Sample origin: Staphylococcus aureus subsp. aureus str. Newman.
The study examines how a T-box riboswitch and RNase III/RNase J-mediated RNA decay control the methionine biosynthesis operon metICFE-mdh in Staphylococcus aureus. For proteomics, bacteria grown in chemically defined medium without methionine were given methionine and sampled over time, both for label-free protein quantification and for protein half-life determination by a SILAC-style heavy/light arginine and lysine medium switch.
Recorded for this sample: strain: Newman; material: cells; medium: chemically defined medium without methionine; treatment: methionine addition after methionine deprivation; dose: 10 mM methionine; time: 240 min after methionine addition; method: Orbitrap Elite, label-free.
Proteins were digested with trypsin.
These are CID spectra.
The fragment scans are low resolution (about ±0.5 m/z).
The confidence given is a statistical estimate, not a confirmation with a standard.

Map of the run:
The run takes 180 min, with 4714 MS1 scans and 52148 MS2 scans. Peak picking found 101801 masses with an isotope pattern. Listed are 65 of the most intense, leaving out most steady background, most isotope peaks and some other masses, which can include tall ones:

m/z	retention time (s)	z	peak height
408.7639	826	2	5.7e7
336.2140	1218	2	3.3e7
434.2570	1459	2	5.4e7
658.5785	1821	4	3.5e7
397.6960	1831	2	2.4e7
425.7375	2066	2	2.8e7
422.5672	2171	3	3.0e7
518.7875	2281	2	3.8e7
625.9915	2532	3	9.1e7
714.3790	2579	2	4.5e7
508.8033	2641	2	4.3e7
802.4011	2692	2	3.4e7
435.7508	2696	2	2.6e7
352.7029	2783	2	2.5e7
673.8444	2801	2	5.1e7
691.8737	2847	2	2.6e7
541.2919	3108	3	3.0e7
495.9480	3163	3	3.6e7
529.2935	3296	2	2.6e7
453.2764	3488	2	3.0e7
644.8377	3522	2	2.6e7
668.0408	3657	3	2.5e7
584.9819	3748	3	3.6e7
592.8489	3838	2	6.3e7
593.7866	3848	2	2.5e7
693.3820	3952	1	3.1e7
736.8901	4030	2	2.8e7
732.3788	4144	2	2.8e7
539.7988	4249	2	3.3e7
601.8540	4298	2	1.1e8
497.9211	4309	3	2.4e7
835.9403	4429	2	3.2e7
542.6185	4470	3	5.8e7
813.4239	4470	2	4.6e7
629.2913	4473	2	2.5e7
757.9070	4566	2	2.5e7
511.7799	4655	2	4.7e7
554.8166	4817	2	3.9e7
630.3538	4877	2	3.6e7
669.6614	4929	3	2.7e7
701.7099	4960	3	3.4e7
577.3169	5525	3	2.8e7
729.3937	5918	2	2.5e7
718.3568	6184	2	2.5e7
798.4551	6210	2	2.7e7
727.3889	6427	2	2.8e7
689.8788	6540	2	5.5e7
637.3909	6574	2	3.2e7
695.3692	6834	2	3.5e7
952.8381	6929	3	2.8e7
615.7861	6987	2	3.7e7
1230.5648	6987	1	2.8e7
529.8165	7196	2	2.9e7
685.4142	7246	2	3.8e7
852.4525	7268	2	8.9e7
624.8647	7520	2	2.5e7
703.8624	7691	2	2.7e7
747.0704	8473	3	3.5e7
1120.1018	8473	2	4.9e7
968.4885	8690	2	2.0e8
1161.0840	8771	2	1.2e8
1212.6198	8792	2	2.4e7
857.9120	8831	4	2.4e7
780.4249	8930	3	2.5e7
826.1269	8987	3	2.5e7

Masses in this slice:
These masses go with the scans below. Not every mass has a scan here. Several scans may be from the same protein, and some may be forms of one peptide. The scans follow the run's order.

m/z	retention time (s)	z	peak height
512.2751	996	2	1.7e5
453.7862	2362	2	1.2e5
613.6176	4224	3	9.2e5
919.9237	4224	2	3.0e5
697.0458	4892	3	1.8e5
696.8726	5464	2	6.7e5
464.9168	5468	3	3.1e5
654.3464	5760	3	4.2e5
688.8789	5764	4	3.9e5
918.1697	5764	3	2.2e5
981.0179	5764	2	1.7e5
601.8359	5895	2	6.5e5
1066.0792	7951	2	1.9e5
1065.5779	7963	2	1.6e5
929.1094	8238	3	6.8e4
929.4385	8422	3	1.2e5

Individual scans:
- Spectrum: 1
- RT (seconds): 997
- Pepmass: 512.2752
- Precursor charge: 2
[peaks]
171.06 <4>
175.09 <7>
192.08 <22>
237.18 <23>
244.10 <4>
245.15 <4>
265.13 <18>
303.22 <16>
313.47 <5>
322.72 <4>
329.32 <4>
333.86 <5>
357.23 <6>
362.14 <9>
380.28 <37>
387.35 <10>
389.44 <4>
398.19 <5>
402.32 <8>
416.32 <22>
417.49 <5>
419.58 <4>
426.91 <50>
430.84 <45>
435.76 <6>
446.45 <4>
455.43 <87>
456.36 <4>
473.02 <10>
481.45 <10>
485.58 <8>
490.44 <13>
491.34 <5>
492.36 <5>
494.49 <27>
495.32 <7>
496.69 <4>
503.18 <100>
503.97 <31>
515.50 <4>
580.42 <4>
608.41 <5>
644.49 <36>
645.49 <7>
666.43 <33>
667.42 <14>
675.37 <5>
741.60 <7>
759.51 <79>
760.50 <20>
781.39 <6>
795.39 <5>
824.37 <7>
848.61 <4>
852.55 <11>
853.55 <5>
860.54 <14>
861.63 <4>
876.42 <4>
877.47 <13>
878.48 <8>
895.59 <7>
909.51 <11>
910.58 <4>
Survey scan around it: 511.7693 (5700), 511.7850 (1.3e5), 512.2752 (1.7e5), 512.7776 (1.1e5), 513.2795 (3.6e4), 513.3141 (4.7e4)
Putative peptide: YTDEVIRK, probability 0.99
Annotated peaks:
303.22: y2
416.32: y3
515.50: y4
644.49: y5
322.72: y5++
759.51: y6
860.54: y7
430.84: y7++
265.13: b2
608.41: b5
877.47: b7
362.14: b3-H2O
237.18: a2
380.28: b3 or y6++
503.18: precursor-H2O++
417.49: y3 isotope
645.49: y5 isotope
760.50: y6 isotope
861.63: y7 isotope
878.48: b7 isotope

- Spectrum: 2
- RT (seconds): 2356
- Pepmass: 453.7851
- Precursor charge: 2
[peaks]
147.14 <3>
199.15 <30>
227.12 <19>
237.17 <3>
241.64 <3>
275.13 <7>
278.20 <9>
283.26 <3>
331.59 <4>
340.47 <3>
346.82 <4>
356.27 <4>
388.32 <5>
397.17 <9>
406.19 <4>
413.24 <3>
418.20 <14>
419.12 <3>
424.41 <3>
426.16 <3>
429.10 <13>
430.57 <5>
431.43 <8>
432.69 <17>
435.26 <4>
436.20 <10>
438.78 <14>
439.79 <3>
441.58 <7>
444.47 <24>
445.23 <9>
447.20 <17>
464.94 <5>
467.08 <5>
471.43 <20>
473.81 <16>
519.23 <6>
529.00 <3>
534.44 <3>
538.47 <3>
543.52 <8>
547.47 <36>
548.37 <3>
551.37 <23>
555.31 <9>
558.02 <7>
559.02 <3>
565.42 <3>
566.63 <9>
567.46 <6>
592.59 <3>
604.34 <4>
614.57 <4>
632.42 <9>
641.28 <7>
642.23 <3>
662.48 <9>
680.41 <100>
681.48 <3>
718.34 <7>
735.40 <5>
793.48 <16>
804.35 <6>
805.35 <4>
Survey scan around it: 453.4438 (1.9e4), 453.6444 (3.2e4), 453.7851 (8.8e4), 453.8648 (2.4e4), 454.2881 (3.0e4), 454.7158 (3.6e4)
Putative peptide: LLEYIKK, probability 0.99
Annotated peaks:
147.14: y1
275.13: y2
388.32: y3
551.37: y4
680.41: y5
793.48: y6
397.17: y6++
227.12: b2
356.27: b3
519.23: b4
632.42: b5
662.48: y5-H2O
199.15: a2
604.34: a5
681.48: y5 isotope

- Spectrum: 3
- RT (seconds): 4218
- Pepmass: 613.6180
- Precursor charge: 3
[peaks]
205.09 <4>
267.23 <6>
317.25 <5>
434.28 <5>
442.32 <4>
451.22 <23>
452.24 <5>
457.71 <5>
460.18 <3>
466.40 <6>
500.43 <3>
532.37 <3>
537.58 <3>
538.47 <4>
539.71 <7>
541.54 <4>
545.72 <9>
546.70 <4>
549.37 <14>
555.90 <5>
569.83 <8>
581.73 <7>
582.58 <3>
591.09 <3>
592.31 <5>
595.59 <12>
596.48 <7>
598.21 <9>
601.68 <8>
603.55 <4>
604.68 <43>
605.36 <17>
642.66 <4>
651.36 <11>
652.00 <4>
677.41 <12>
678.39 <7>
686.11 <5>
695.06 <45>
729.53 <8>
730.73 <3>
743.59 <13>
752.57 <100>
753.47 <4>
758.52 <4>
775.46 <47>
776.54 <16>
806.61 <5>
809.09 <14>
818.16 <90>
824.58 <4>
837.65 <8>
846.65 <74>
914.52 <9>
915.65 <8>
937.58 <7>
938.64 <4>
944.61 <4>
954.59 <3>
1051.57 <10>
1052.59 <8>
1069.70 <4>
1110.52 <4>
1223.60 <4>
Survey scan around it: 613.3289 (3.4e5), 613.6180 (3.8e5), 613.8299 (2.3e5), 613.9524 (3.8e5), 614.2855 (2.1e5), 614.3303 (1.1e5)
Putative peptide: FGMDSYGHSQLPSDGLK, probability 0.99
Annotated peaks:
317.25: y3
729.53: y7
944.61: y9
541.54: y10++
569.83: y11++
651.36: y12++
695.06: y13++
752.57: y14++
818.16: y15++
545.72: y15+++
846.65: y16++
205.09: b2
451.22: b4
1110.52: b10
555.90: b10++
1223.60: b11
598.21: y6-H2O
743.59: y14-H2O++
809.09: y15-H2O++
452.24: b4 isotope
730.73: y7 isotope

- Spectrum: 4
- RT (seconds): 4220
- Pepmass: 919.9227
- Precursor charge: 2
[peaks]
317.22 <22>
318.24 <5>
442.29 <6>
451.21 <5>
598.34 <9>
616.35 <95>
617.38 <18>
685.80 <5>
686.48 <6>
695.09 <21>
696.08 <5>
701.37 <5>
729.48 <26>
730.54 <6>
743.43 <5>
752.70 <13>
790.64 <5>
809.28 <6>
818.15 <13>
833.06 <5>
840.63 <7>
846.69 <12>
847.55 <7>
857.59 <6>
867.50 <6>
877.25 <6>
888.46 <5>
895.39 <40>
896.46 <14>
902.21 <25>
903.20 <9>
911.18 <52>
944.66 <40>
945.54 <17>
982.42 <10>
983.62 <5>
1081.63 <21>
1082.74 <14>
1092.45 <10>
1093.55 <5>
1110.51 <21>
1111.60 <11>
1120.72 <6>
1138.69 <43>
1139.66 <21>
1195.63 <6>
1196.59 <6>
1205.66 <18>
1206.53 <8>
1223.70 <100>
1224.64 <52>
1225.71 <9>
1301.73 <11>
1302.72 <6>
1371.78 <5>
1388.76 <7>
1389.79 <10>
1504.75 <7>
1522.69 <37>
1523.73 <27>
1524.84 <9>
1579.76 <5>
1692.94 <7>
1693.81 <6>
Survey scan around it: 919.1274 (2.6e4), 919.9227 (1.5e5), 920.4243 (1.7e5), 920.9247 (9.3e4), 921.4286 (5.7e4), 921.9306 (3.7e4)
The same neutral mass as scan 3, in a different charge state and at about the same time. Shared peaks include scan 3's b11, y3, y7, y9, y13++, y14++, y15++ and y16++.
Putative peptide: FGMDSYGHSQLPSDGLK, probability 0.99
Annotated peaks:
317.22: y3
616.35: y6
729.48: y7
857.59: y8
944.66: y9
1081.63: y10
1138.69: y11
1301.73: y12
1388.76: y13
695.09: y13++
752.70: y14++
818.15: y15++
846.69: y16++
451.21: b4
701.37: b6
895.39: b8
982.42: b9
1110.51: b10
1223.70: b11
1522.69: b14
1579.76: b15
1692.94: b16
598.34: y6-H2O
840.63: y8-NH3
1120.72: y11-H2O
1371.78: y13-NH3
743.43: y14-H2O++
877.25: b8-H2O
1092.45: b10-H2O
1205.66: b11-H2O
1389.79: b13-H2O
1504.75: b14-H2O
867.50: a8
1195.63: a11
911.18: precursor-H2O++
617.38: y6 isotope
730.54: y7 isotope
896.46: b8 isotope
945.54: y9 isotope
983.62: b9 isotope
1082.74: y10 isotope
1111.60: b10 isotope
1139.66: y11 isotope
1224.64: b11 isotope
1523.73: b14 isotope
1693.81: b16 isotope

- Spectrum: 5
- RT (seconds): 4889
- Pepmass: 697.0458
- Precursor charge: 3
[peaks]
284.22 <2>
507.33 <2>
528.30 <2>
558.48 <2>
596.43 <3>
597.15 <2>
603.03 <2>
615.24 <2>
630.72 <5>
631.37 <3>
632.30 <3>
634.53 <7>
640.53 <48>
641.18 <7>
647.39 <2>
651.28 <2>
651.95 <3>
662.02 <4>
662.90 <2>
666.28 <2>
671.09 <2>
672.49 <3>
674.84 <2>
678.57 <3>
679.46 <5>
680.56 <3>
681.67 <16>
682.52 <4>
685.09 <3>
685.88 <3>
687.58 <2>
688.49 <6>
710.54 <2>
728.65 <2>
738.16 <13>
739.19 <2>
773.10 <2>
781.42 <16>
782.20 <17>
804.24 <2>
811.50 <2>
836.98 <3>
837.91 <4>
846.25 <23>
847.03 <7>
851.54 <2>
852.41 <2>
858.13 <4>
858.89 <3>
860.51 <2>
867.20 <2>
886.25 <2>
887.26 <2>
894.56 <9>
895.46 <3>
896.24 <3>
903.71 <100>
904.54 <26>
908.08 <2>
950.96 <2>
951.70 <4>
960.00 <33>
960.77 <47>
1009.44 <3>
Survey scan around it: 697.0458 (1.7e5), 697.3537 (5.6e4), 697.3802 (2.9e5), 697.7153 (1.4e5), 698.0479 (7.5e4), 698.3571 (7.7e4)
Putative peptide: GLIDESLTC(+57.02)QDKVELIKK, probability 0.99
Annotated peaks:
681.67: y11++
738.16: y12++
781.42: y13++
846.25: y14++
903.71: y15++
960.00: y16++
640.53: y16+++
528.30: b5
615.24: b6
851.54: b15++
894.56: y15-H2O++

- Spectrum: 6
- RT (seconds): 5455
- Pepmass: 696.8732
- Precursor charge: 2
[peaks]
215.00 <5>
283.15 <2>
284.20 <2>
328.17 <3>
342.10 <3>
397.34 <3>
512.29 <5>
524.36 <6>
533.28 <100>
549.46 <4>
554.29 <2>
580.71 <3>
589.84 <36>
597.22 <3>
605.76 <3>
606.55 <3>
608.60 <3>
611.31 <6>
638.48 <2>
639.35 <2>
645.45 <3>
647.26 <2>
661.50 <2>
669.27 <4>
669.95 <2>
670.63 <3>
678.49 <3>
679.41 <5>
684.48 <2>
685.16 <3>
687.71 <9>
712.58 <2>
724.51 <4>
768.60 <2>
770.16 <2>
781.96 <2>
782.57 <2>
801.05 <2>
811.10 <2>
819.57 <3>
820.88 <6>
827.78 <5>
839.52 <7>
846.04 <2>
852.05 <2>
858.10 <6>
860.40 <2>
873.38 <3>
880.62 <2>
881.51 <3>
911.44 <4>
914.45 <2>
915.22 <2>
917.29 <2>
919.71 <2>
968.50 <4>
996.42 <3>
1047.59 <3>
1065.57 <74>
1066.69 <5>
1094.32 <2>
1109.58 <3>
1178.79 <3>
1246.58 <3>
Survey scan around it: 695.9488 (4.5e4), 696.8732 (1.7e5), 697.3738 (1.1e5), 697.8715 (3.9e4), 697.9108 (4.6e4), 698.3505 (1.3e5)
Putative peptide: DVLPEDIVDIHK, probability 0.99
Annotated peaks:
284.20: y2
512.29: y4
611.31: y5
724.51: y6
839.52: y7
1065.57: y9
533.28: y9++
1178.79: y10
589.84: y10++
639.35: y11++
215.00: b2
328.17: b3
554.29: b5
669.27: b6
881.51: b8
996.42: b9
1109.58: b10
1246.58: b11
1047.59: y9-H2O
687.71: precursor-H2O++
1066.69: y9 isotope

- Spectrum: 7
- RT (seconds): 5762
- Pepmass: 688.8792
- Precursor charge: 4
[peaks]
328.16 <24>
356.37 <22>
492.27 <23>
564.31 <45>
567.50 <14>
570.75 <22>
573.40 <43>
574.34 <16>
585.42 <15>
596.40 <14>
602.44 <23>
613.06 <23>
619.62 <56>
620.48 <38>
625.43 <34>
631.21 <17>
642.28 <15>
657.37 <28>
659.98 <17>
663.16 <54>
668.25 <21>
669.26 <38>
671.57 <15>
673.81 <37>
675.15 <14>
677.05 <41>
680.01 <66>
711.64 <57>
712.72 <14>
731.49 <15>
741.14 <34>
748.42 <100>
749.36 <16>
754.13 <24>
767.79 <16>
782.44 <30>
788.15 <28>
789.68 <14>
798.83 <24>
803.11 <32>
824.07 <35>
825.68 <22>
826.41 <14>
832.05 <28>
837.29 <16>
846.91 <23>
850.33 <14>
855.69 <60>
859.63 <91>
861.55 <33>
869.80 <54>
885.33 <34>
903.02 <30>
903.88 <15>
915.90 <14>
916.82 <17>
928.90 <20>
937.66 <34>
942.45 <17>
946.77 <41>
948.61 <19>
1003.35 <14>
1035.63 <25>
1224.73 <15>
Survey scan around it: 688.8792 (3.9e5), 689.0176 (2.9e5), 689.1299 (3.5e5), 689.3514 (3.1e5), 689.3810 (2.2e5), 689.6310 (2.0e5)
Putative peptide: LVDKLQVHDKEIDLASSLQQTMLK, probability 0.99
Annotated peaks:
492.27: y4
748.42: y6
861.55: y7
948.61: y8
1035.63: y9
668.25: y12++
328.16: b3
767.79: b13++
824.07: b14++
859.63: b15++
573.40: b15+++
903.02: b16++
946.77: b17++
1003.35: b18++
669.26: b18+++
832.05: b22+++
869.80: b23+++
731.49: y6-NH3
602.44: y5-H2O or b16+++
749.36: y6 isotope

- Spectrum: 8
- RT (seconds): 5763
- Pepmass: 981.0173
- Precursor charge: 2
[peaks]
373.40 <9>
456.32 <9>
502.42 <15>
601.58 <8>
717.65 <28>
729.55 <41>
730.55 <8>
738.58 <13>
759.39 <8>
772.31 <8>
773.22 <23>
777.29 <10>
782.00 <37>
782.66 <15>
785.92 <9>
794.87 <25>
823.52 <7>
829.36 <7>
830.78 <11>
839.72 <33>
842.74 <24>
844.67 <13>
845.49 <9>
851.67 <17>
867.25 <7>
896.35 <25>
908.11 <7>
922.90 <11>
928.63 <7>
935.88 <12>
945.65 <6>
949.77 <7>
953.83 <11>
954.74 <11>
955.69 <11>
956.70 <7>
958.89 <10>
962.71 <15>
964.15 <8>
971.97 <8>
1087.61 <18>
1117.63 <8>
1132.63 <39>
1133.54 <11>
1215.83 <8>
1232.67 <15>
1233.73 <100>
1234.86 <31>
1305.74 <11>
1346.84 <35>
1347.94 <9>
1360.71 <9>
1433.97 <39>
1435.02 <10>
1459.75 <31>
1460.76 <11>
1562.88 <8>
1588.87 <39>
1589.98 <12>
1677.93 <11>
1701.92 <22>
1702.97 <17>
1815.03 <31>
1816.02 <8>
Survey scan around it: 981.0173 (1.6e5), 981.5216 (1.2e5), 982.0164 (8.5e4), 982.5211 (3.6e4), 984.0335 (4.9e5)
Compared with scan 5, the neutral mass is about 128.10 Da lighter. Recurring here: that scan's b15++. Shifted by that mass, divided by the ion's charge: that scan's y13++ to 717.65 (y12++ here), y14++ to 782.00 (y13++ here), y15++ to 839.72 (y14++ here), y16++ to 896.35 (y15++ here).
Putative peptide: GLIDESLTC(+57.02)QDKVELIK, probability 0.99
Annotated peaks:
373.40: y3
502.42: y4
601.58: y5
729.55: y6
844.67: y7
1132.63: y9
1233.73: y10
1346.84: y11
1433.97: y12
717.65: y12++
1562.88: y13
782.00: y13++
1677.93: y14
839.72: y14++
896.35: y15++
829.36: b8
1117.63: b10
1232.67: b11
1360.71: b12
1459.75: b13
1588.87: b14
1701.92: b15
851.67: b15++
1815.03: b16
908.11: b16++
954.74: y8-H2O
955.69: y8-NH3
1215.83: y10-H2O
773.22: y13-H2O++
971.97: precursor-H2O++
730.55: y6 isotope
845.49: y7 isotope
956.70: y8-NH3 isotope
1133.54: y9 isotope
1234.86: y10 isotope
1347.94: y11 isotope
1435.02: y12 isotope
1460.76: b13 isotope
1589.98: b14 isotope
1702.97: b15 isotope
1816.02: b16 isotope

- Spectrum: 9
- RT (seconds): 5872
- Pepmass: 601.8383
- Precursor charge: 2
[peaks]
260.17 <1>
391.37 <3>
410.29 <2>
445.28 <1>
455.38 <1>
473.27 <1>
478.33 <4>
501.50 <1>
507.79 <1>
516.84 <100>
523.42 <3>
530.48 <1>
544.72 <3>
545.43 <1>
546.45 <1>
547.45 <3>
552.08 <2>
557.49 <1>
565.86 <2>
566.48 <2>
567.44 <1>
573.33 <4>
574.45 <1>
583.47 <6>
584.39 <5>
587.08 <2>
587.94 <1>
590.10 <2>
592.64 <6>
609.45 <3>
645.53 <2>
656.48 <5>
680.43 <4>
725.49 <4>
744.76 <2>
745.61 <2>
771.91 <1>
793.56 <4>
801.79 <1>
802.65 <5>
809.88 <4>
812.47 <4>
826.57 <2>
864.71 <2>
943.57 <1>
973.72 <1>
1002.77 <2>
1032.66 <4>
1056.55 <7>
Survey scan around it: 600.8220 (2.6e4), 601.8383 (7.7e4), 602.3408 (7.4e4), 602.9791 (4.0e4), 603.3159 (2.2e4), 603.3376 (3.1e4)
Putative peptide: GIPAALAMSMIK, probability 0.99
Annotated peaks:
391.37: y3
478.33: y4
609.45: y5
680.43: y6
793.56: y7
1032.66: y10
516.84: y10++
573.33: y11++
523.42: b6
725.49: b8
812.47: b9
1056.55: b11

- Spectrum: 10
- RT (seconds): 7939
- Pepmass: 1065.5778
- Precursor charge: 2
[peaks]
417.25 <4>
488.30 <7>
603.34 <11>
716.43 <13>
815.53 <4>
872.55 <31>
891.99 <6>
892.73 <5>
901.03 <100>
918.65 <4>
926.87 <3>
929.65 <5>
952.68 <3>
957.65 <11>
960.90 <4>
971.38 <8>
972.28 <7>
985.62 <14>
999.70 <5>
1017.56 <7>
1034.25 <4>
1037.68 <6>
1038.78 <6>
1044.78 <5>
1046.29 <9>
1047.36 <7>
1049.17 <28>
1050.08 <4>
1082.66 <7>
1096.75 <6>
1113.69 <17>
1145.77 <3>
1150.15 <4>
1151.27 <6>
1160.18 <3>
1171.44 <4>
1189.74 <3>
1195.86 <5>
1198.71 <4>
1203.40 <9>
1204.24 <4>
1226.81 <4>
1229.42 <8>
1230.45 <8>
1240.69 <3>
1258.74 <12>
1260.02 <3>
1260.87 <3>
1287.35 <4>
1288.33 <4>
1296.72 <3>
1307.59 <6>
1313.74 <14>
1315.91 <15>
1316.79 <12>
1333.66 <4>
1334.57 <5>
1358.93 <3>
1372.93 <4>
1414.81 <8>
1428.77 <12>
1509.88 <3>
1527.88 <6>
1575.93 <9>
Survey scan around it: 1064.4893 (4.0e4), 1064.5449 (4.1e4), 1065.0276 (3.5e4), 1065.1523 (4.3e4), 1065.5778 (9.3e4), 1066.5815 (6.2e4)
Putative peptide: TDIPQFDSIQIGVISVAAQK, probability 0.99
Annotated peaks:
417.25: y4
603.34: y6
716.43: y7
815.53: y8
872.55: y9
985.62: y10
1113.69: y11
1226.81: y12
1313.74: y13
1428.77: y14
1575.93: y15
901.03: y17++
957.65: y18++
1017.56: b9
1258.74: b11
1414.81: b13
1527.88: b14
1096.75: y11-NH3
1296.72: y13-NH3
1240.69: b11-H2O
1509.88: b14-H2O

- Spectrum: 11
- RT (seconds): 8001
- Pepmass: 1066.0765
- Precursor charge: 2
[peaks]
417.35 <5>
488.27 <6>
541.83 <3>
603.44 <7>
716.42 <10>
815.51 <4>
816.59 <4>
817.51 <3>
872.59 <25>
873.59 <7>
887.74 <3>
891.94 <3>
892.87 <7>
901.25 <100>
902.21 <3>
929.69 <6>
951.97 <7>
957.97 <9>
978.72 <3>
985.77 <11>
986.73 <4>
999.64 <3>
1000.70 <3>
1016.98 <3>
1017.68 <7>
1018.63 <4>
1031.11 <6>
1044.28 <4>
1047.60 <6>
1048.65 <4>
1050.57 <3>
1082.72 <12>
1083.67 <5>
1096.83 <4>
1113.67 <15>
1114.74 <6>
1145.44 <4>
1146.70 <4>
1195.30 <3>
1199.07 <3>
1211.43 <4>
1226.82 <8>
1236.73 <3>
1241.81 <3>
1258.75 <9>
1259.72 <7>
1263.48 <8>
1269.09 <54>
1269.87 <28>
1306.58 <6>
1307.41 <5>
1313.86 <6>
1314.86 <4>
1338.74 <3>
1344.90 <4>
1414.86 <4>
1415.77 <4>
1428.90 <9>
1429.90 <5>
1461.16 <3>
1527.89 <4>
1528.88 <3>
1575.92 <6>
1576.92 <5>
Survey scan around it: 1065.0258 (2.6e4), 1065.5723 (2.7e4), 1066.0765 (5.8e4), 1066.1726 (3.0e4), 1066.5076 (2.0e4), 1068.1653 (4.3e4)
Putative peptide: TDIPQFDSIQIGVISVAAQK with an M+1 precursor, probability 0.99
Annotated peaks:
417.35: y4
603.44: y6
716.42: y7
815.51: y8
872.59: y9
985.77: y10
1113.67: y11
1226.82: y12
1313.86: y13
1428.90: y14
1575.92: y15
901.25: y17++
957.97: y18++
1017.68: b9
1258.75: b11
1414.86: b13
1527.89: b14
999.64: b9-H2O
873.59: y9 isotope
986.73: y10 isotope
1018.63: b9 isotope
1114.74: y11 isotope
1259.72: b11 isotope
1314.86: y13 isotope
1415.77: b13 isotope
1429.90: y14 isotope
1528.88: b14 isotope
1576.92: y15 isotope

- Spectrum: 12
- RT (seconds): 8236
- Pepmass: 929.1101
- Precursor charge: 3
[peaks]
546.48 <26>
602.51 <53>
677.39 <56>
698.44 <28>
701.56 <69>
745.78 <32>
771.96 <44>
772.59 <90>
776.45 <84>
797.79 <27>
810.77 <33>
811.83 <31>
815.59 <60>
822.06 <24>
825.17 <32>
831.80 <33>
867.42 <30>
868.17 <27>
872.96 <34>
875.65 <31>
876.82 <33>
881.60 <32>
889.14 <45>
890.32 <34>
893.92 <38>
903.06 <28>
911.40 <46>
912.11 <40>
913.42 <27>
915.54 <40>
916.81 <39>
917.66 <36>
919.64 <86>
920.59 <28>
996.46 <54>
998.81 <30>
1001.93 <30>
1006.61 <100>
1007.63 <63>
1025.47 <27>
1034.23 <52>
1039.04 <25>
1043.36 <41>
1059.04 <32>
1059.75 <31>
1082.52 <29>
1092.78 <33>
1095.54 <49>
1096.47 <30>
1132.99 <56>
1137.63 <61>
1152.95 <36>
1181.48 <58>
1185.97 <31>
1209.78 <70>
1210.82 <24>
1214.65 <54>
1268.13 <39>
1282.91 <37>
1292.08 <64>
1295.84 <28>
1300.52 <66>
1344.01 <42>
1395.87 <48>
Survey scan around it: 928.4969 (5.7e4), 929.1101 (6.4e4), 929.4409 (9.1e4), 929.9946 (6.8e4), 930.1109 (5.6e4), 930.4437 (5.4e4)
Putative peptide: VSGDYFNLIDHNDGTMSFAVADVIGK, probability 0.99
Annotated peaks:
602.51: y6
701.56: y7
772.59: y8
919.64: y9
1006.61: y10
1137.63: y11
1295.84: y13
831.80: y16++
889.14: y17++
1001.93: y19++
1059.04: y20++
1132.99: y21++
1300.52: y24++
867.42: y24+++
1344.01: y25++
825.17: b15++
1043.36: b19++
1092.78: b20++
1185.97: b22++
1292.08: b24++
920.59: y9 isotope

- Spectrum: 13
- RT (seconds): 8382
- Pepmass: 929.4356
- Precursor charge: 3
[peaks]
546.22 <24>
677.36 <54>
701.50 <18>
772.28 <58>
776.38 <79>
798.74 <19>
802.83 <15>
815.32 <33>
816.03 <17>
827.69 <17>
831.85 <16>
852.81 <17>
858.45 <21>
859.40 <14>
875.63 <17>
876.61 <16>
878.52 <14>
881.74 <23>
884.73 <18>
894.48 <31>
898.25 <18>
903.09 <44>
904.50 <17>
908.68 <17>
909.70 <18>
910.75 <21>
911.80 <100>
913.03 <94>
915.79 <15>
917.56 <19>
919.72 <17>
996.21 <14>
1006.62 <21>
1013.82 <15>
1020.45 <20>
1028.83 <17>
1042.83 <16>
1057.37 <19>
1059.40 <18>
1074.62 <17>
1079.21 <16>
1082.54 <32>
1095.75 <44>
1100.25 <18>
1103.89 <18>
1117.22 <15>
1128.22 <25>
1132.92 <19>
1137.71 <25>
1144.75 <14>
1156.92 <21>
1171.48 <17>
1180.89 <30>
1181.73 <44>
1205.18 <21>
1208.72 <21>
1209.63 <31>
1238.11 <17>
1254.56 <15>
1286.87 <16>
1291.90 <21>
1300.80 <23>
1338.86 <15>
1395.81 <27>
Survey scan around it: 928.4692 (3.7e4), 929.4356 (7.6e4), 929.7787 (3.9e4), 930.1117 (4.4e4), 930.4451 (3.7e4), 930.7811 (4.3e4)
Against scan 12, this peptide measures about 0.98 Da heavier. The peaks in common include that scan's y7, y8, y9, y10, y11, y16++ and y24++.
Putative peptide: VSGDYFNLIDHN(+0.98)DGTMSFAVADVIGK, probability 0.75; VSGDYFN(+0.98)LIDHNDGTMSFAVADVIGK, probability 0.10
Too few site-determining ions to place the modification firmly.
Annotated peaks (best match):
701.50: y7
772.28: y8
919.72: y9
1006.62: y10
1137.71: y11
831.85: y16++
1300.80: y24++
878.52: b8-H2O

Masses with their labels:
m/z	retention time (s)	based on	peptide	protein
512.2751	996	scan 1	YTDEVIRK	rsbU
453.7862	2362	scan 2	LLEYIKK	rsbU
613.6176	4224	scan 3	FGMDSYGHSQLPSDGLK	rsbU
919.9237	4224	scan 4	FGMDSYGHSQLPSDGLK	rsbU
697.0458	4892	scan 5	GLIDESLTC(+57.02)QDKVELIKK	rsbU
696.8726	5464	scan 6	DVLPEDIVDIHK	rsbU
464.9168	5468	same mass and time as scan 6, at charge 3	DVLPEDIVDIHK	rsbU
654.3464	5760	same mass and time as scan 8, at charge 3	GLIDESLTC(+57.02)QDKVELIK	rsbU
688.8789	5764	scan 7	LVDKLQVHDKEIDLASSLQQTMLK	rsbU
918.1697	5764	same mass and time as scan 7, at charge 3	LVDKLQVHDKEIDLASSLQQTMLK	rsbU
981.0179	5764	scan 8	GLIDESLTC(+57.02)QDKVELIK	rsbU
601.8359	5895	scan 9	GIPAALAMSMIK	rsbU
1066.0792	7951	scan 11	TDIPQFDSIQIGVISVAAQK with an M+1 precursor	rsbU
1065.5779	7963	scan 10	TDIPQFDSIQIGVISVAAQK	rsbU
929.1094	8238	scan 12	VSGDYFNLIDHNDGTMSFAVADVIGK	rsbU
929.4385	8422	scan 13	VSGDYFNLIDHN(+0.98)DGTMSFAVADVIGK (uncertain)	rsbU, if the peptide is right

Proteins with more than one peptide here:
- Scans 1, 2, 3, 4, 5, 6, 7, 8, 9, 10, 11 and 12: 10 peptides of Sigma factor sigB regulation protein (rsbU, A0A0H3KE27). These scans cover residues 10-27, 31-50, 87-185 and 289-295 of its 333 residues. Scan 13 may belong here too.